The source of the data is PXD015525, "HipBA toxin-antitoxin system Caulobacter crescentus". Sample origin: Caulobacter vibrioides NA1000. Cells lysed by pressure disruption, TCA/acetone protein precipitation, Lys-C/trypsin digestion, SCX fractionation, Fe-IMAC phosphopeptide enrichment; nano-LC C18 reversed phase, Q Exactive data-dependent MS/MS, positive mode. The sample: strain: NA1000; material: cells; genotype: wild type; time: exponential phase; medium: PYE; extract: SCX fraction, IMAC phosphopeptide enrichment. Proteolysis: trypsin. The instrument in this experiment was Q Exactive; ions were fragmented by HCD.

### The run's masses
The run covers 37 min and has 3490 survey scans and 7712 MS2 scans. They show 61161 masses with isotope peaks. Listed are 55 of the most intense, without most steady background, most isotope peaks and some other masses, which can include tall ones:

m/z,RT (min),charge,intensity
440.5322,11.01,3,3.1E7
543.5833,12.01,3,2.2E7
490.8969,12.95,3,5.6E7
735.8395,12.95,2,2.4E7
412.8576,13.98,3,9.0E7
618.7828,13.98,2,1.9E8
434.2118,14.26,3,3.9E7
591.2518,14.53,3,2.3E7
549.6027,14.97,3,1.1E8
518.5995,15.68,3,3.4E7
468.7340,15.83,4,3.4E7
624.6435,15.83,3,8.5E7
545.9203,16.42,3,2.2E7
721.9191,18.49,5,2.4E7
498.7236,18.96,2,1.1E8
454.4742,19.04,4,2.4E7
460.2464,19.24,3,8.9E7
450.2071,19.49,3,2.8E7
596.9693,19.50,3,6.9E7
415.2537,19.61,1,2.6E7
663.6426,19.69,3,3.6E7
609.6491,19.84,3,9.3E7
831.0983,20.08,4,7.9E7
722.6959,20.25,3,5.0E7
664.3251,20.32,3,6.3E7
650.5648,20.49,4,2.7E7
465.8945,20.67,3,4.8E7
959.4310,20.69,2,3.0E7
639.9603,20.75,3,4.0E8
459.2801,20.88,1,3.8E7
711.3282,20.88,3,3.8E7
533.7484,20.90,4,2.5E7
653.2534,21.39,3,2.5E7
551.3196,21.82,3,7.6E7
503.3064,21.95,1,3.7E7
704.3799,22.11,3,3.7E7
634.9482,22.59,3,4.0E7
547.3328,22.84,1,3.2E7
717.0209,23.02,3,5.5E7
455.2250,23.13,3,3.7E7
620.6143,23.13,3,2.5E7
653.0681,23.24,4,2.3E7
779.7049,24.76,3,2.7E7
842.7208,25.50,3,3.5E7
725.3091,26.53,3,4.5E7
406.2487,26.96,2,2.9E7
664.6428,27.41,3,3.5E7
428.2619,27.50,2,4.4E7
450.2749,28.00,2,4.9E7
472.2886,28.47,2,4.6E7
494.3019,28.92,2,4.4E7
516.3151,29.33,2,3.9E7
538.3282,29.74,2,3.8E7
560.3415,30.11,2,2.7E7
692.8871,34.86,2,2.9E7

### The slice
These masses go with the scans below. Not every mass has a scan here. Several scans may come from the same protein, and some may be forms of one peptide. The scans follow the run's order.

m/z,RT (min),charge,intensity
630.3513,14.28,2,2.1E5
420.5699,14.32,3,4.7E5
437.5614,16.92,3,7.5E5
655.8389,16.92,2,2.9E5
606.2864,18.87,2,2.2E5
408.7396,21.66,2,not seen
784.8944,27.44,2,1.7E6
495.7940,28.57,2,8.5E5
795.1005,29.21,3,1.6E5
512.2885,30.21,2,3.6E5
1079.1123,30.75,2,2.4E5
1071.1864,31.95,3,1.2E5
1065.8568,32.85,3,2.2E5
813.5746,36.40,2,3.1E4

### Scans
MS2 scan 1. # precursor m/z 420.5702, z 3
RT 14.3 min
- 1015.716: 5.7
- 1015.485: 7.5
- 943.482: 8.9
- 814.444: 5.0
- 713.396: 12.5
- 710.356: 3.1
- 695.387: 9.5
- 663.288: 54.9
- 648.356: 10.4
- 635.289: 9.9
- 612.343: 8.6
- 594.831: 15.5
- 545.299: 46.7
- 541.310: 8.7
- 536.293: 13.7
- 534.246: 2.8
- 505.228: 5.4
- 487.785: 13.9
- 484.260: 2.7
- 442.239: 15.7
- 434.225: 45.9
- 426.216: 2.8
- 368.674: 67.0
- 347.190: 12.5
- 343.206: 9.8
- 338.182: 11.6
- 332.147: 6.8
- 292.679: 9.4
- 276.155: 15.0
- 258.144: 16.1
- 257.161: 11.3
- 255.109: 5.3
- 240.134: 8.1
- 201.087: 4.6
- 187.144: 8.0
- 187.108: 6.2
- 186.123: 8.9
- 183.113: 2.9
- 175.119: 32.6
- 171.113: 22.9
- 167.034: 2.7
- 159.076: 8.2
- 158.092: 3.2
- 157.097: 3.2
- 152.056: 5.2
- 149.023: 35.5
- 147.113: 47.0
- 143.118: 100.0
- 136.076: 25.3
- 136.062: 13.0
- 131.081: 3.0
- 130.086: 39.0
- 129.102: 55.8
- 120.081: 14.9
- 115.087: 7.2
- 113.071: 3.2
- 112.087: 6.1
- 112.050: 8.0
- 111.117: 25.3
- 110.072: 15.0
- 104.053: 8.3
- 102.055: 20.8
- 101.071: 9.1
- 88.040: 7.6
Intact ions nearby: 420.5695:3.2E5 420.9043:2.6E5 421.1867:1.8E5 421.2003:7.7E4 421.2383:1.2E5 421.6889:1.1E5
Fragment matches: 147.113 (y1), 276.155 (y2), 347.190 (y3), 434.225 (y4), 648.356 (y6), 487.785 (y9++), 545.299 (y10++), 594.831 (y11++), 171.113 (b2), 442.239 (b4), 541.310 (b5), 612.343 (b6), 713.396 (b7), 129.102 (y1-H2O), 130.086 (y1-NH3), 536.293 (y10-H2O++), 695.387 (b7-H2O), 484.260 (b10-NH3++), 143.118 (a2), 258.144 (a3), 131.081 (internal-SA-CO), 159.076 (internal-SA), 201.087 (internal-AE), 88.040 (imm. D), 102.055 (imm. E), 112.087 (imm. R-NH3)
Candidate: AVDRVATISAEK (99%)

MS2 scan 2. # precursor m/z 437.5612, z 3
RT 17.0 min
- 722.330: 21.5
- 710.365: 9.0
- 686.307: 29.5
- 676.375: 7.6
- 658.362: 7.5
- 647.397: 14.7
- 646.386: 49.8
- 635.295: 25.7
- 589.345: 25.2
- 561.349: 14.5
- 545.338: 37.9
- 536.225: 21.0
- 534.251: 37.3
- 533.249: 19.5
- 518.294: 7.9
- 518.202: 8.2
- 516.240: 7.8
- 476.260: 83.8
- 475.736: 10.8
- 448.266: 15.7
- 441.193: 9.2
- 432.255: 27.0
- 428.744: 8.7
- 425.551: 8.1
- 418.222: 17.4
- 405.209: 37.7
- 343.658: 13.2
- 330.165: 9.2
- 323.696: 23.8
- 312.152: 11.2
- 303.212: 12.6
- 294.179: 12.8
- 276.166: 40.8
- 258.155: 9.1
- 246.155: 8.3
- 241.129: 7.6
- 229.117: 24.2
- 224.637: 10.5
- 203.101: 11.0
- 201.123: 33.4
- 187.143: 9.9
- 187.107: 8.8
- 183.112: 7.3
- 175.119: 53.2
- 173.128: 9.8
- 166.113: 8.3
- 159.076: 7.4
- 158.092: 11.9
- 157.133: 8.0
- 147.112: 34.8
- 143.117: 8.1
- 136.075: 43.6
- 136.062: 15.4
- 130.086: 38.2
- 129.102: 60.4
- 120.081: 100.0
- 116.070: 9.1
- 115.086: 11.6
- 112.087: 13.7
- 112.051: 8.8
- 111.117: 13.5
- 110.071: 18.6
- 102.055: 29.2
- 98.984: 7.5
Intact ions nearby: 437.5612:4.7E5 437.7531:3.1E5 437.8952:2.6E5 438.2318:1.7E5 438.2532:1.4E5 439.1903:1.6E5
Fragment matches: 175.119 (y1), 276.166 (y2), 405.209 (y3), 534.251 (y4), 635.295 (y5), 722.330 (y6), 258.155 (b2), 476.260 (b4), 589.345 (b5), 676.375 (b6), 158.092 (y1-NH3), 516.240 (y4-H2O), 241.129 (b2-NH3), 658.362 (b6-H2O), 448.266 (a4), 561.349 (a5), 102.055 (imm. E), 112.087 (imm. R-NH3), 120.081 (imm. F)
Candidate: TRFAISTEETR (99%)

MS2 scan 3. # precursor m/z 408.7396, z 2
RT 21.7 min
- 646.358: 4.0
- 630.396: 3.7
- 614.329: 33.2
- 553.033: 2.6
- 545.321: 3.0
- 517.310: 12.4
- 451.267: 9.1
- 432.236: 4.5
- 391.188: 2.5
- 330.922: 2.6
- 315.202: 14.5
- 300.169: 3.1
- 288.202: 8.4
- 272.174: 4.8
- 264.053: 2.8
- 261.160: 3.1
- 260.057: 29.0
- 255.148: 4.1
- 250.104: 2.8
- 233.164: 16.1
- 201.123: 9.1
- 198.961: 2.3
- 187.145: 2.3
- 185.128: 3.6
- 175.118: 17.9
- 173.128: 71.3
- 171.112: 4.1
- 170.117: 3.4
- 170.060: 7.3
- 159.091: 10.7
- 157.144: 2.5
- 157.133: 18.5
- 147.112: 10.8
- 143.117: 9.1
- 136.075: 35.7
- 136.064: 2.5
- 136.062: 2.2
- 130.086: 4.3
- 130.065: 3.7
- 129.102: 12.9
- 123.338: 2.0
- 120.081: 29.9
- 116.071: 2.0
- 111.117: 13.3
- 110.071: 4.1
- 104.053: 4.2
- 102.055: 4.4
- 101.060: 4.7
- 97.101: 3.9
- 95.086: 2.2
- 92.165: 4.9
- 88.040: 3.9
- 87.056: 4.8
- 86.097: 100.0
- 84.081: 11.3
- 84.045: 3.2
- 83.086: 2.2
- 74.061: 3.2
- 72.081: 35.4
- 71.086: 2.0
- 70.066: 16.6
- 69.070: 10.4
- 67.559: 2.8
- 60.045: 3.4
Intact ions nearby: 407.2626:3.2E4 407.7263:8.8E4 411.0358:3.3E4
Fragment matches: 175.118 (y1), 432.236 (y3), 545.321 (y4), 646.358 (y5), 171.112 (b2), 143.117 (a2), 72.081 (imm. V), 74.061 (imm. T), 86.097 (imm. L/I), 159.091 (imm. W)
Candidate: VATLAWR (55%)

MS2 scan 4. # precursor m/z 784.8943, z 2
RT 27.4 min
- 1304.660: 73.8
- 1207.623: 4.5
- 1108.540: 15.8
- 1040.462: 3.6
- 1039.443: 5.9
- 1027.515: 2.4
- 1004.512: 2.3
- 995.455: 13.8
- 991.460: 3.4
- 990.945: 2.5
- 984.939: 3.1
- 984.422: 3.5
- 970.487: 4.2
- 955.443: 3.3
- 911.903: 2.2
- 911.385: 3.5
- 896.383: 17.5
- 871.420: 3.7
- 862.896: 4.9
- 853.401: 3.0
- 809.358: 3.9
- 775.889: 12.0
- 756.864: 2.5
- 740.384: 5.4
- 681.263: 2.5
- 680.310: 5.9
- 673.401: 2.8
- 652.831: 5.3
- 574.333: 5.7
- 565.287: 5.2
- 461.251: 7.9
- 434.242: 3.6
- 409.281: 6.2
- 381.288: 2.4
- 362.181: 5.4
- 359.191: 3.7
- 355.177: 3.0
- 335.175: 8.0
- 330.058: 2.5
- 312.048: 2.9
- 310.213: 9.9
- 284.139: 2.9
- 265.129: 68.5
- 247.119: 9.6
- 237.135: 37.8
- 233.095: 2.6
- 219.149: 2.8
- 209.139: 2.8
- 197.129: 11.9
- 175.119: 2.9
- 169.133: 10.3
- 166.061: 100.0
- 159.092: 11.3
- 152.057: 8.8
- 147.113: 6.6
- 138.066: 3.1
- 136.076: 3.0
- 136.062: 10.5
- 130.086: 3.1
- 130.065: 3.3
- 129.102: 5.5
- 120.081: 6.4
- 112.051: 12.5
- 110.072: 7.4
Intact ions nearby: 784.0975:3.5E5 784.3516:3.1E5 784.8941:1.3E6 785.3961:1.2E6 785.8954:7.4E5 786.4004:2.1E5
Fragment matches: no ion series assigned
Candidate: unknown

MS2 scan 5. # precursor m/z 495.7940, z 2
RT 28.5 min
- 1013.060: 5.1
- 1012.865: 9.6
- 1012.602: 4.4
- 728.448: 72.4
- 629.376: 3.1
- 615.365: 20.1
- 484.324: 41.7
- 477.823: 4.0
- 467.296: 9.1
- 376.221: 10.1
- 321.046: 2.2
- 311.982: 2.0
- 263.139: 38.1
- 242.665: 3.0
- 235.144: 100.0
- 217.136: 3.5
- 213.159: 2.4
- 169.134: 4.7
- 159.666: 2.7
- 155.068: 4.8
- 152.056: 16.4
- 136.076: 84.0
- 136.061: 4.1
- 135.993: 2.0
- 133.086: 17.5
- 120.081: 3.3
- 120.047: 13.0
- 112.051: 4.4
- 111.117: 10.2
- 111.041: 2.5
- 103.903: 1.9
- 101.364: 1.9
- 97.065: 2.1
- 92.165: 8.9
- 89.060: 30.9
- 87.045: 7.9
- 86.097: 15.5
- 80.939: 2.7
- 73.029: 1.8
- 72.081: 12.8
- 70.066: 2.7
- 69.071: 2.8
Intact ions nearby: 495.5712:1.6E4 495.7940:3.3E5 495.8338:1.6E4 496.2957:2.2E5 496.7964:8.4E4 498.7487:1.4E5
Fragment matches: 484.324 (y4), 242.665 (y4++), 615.365 (y5), 728.448 (y6), 263.139 (b2), 376.221 (b3), 467.296 (y4-NH3), 235.144 (a2), 213.159 (internal-VL), 70.066 (imm. P), 72.081 (imm. V), 86.097 (imm. L/I), 136.076 (imm. Y)
Candidate: YVLMPLRV (90%)

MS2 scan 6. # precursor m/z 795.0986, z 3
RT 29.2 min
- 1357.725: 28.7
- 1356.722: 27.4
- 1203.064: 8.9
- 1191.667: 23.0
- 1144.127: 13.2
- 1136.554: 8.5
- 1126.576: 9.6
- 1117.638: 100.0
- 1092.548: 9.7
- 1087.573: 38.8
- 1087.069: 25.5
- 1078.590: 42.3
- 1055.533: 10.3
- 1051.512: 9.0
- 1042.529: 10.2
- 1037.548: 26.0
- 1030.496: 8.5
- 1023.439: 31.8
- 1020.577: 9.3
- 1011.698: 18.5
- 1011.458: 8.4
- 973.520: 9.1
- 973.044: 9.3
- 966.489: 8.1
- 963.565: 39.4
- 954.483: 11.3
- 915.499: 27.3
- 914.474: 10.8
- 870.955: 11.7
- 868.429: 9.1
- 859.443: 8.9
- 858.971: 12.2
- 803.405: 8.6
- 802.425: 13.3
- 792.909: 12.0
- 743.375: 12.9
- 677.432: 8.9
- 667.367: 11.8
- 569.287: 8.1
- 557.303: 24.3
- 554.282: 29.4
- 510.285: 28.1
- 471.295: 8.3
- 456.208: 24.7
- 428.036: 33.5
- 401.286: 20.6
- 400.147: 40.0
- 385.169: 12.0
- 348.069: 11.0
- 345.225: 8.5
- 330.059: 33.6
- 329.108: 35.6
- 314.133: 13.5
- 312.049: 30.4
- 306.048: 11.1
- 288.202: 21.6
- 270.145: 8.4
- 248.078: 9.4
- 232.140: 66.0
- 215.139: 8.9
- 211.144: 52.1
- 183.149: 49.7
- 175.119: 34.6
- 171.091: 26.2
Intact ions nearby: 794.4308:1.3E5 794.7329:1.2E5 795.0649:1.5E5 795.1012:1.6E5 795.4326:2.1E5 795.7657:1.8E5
Fragment matches: 175.119 (y1), 288.202 (y2), 1020.577 (y9), 1117.638 (y10), 802.425 (y15++), 858.971 (y16++), 915.499 (y17++), 1037.548 (y19++), 1087.069 (y20++), 211.144 (b2), 554.282 (b5), 667.367 (b6), 183.149 (a2), 1087.573 (y20++ isotope)
Candidate: PLVEDILGEDGKPTGVQIAYLR (90%)

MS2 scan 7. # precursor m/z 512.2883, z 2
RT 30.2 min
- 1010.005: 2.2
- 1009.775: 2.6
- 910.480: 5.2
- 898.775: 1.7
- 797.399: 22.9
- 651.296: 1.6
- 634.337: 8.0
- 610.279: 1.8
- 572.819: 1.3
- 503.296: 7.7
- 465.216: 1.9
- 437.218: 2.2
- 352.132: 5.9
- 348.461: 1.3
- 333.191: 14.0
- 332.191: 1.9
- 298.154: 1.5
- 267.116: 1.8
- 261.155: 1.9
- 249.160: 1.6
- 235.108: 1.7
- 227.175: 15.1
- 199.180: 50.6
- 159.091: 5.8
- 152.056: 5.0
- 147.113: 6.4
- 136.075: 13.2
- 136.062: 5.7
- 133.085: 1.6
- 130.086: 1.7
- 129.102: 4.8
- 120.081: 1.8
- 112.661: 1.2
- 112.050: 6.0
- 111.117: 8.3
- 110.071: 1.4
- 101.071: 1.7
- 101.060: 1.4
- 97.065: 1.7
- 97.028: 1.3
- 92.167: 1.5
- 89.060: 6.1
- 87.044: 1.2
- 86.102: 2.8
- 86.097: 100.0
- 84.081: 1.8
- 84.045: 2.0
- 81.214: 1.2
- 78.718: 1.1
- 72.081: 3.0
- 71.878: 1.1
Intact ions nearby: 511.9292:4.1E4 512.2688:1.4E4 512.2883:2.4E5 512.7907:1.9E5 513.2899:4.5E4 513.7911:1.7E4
Fragment matches: 147.113 (y1), 333.191 (y2), 503.296 (y4), 634.337 (y5), 797.399 (y6), 910.480 (y7), 227.175 (b2), 129.102 (y1-H2O), 130.086 (y1-NH3), 199.180 (a2), 352.132 (internal-YMG), 465.216 (internal-LYMG), 84.081 (imm. K-NH3), 86.097 (imm. L/I), 136.075 (imm. Y), 159.091 (imm. W)
Candidate: LLYMGLWK (99%)

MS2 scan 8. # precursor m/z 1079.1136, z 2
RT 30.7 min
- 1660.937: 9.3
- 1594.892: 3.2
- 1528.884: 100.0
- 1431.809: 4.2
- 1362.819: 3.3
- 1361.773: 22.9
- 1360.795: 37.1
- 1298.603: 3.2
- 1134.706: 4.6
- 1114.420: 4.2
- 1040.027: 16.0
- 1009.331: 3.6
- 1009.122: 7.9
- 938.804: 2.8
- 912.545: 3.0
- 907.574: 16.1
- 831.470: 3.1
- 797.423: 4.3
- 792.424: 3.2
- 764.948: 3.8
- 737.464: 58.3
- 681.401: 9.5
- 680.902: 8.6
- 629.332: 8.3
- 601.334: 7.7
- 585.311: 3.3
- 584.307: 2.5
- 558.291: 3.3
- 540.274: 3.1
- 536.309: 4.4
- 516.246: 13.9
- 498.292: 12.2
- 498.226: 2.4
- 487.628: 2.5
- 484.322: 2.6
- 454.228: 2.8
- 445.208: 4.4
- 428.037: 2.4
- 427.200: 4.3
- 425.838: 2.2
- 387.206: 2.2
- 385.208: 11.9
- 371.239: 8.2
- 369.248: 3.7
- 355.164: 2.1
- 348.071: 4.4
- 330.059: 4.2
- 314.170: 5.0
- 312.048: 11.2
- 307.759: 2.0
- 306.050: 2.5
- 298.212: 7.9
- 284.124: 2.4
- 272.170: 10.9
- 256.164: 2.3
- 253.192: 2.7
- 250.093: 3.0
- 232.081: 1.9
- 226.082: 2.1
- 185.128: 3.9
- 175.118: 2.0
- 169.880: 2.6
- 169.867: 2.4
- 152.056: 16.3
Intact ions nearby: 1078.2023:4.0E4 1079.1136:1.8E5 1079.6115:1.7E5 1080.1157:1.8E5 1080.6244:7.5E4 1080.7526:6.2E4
Fragment matches: 175.118 (y1), 272.170 (y2), 371.239 (y3), 484.322 (y4), 737.464 (y7), 907.574 (y9), 1134.706 (y12), 1360.795 (y14), 680.902 (y14++), 1431.809 (y15), 1528.884 (y16), 764.948 (y16++), 185.128 (b2), 298.212 (b3), 369.248 (b4), 498.292 (b5), 629.332 (b6), 797.423 (b8), 601.334 (a6), 256.164 (internal-ALA), 284.124 (internal-PEG), 314.170 (internal-LAE), 385.208 (internal-ALAE), 445.208 (internal-LAEM), 454.228 (internal-PEGAV), 681.401 (y14++ isotope)
Candidate: LALAEMPAPEGAVGIPGVIVPR (99%)

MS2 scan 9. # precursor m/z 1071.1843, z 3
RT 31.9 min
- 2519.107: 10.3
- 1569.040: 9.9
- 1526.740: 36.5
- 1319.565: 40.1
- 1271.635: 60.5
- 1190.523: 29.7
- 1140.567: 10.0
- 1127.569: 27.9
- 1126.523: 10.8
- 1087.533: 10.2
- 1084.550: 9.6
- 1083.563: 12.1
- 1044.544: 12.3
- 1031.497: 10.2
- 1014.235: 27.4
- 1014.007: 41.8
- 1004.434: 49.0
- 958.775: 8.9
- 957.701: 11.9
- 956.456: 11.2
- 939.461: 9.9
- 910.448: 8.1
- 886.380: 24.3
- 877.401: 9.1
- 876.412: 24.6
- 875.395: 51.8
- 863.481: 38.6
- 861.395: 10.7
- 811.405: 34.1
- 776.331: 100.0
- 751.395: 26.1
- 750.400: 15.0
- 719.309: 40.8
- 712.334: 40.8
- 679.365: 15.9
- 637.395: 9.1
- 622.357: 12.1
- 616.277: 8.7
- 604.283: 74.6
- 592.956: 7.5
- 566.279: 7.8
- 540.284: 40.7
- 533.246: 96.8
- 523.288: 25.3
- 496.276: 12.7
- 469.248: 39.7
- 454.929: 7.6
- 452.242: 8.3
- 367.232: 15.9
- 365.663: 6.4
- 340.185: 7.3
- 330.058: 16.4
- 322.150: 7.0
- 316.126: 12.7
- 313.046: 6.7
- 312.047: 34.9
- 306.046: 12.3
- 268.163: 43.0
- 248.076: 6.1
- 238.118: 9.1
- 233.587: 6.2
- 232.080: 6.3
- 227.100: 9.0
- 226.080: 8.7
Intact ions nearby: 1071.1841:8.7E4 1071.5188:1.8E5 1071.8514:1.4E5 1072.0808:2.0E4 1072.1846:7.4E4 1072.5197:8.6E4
Fragment matches: 322.150 (y2), 533.246 (y4), 604.283 (y5), 719.309 (y6), 776.331 (y7), 875.395 (y8), 1004.434 (y9), 1190.523 (y10), 1319.565 (y11), 750.400 (b7), 863.481 (b8), 1083.563 (b10), 1140.567 (b11), 1271.635 (b12), 1526.740 (b15), 469.248 (y4-CH4SO), 540.284 (y5-CH4SO), 712.334 (y7-CH4SO), 811.405 (y8-CH4SO), 1126.523 (y10-CH4SO), 227.100 (internal-PE), 268.163 (internal-APV), 316.126 (internal-EW), 340.185 (internal-EPL), 367.232 (internal-PVAV), 496.276 (internal-PVAVE), 566.279 (internal-PEPLE), 679.365 (internal-PEPLEI)
Candidate: LAPEPLEIGYGMPSAPVAVEWEVGDAPNM[Oxidation]R (90%)

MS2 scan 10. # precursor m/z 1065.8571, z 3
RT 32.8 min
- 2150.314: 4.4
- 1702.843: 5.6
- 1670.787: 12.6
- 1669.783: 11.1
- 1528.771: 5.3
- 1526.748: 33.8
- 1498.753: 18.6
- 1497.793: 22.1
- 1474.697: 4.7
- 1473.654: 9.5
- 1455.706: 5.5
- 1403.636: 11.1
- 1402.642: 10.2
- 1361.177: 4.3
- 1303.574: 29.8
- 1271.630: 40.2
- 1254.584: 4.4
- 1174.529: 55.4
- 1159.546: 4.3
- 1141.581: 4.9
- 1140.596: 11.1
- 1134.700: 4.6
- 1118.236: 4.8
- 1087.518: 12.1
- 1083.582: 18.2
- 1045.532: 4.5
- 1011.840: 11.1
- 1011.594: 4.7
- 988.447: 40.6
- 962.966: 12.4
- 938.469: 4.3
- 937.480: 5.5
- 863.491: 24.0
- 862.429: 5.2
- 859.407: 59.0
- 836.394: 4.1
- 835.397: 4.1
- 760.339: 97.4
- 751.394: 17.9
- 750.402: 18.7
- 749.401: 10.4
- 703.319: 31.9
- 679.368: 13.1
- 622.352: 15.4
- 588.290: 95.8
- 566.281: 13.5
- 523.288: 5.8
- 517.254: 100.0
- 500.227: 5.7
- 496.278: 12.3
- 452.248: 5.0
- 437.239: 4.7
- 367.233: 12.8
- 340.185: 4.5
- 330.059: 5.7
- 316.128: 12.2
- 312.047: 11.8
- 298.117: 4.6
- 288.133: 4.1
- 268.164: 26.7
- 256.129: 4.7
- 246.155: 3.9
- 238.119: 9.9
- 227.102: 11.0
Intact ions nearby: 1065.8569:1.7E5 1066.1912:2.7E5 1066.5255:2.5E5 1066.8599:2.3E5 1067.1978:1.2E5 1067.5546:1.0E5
Compared with scan 9, this peptide measures about 15.98 Da lighter. The peaks in common include that scan's b7, b8, b10, b12 and b15. Moved by the same mass: scan 9's y4 to 517.254, y5 to 588.290, y6 to 703.319, y7 to 760.339, y8 to 859.407.
Fragment matches: 517.254 (y4), 588.290 (y5), 703.319 (y6), 760.339 (y7), 859.407 (y8), 988.447 (y9), 1174.529 (y10), 1303.574 (y11), 1402.642 (y12), 1473.654 (y13), 1669.783 (y15), 835.397 (y15++), 962.966 (y18++), 750.402 (b7), 863.491 (b8), 1083.582 (b10), 1140.596 (b11), 1271.630 (b12), 1455.706 (b14), 1526.748 (b15), 500.227 (y4-NH3), 1498.753 (a15), 227.102 (internal-PE), 238.119 (internal-PSA-H2O), 256.129 (internal-PSA), 268.164 (internal-APV), 288.133 (internal-EW-CO), 298.117 (internal-EW-H2O), 316.128 (internal-EW), 340.185 (internal-EPL), 367.233 (internal-PVAV), 437.239 (internal-PEPL), 452.248 (internal-PSAPV), 496.278 (internal-PVAVE), 523.288 (internal-PSAPVA), 566.281 (internal-PEPLE), 679.368 (internal-PEPLEI), 1403.636 (y12 isotope), 1670.787 (y15 isotope)
Candidate: LAPEPLEIGYGMPSAPVAVEWEVGDAPNMR (99%)

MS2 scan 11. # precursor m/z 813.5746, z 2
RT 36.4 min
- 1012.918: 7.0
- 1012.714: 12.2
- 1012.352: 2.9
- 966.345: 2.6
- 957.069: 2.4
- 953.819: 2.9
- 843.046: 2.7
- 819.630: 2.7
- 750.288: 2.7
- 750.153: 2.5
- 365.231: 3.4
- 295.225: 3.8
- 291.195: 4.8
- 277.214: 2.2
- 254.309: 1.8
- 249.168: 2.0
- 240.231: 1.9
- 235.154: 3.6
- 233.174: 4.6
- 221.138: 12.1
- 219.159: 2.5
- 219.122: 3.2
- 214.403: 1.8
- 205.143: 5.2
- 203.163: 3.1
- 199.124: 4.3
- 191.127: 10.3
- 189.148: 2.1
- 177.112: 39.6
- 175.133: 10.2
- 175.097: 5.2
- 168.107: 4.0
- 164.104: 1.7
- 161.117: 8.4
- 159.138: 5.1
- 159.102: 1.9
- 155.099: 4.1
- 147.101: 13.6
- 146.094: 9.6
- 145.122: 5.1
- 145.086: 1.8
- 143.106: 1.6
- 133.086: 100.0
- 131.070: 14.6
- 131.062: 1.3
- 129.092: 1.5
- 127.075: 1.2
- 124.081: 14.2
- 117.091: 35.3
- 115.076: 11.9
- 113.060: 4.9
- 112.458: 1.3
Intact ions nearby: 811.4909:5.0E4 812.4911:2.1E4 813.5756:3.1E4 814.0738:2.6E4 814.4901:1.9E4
Fragment matches: no ion series assigned
Candidate: not identified

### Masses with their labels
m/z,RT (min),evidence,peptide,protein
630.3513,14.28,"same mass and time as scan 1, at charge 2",AVDRVATISAEK,dnaN
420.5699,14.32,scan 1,AVDRVATISAEK,dnaN
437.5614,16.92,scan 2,TRFAISTEETR,dnaN
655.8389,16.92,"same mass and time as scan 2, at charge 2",TRFAISTEETR,dnaN
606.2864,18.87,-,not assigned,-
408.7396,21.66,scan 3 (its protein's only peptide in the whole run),VATLAWR (uncertain),"Methyl-accepting chemotaxis protein (A0A0H3CEE6), if the peptide is right (rests on one peptide)"
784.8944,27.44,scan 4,not assigned,-
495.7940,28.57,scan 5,YVLMPLRV,dnaN
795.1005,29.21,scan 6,PLVEDILGEDGKPTGVQIAYLR,NAD(+) diphosphatase (A0A0H3C5J2)
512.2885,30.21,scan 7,LLYMGLWK,NAD(+) diphosphatase (A0A0H3C5J2)
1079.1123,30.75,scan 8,LALAEMPAPEGAVGIPGVIVPR,dnaN
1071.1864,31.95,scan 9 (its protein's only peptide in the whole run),LAPEPLEIGYGMPSAPVAVEWEVGDAPNM[Oxidation]R,Alkaline phosphatase (A0A0H3C7W8) (rests on one peptide)
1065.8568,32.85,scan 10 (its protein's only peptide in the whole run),LAPEPLEIGYGMPSAPVAVEWEVGDAPNMR,Alkaline phosphatase (A0A0H3C7W8) (rests on one peptide)
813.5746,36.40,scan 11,not assigned,-

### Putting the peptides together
- Scans 1, 2, 5 and 8: 4 peptides of Beta sliding clamp (dnaN, B8GXP6). These scans cover residues 143-153, 182-203, 272-283 and 365-372 of its 372 residues.
- Scans 6 and 7: 2 peptides of NAD(+) diphosphatase (CCNA_00267, A0A0H3C5J2). These scans cover residues 47-68 and 82-89 of its 313 residues.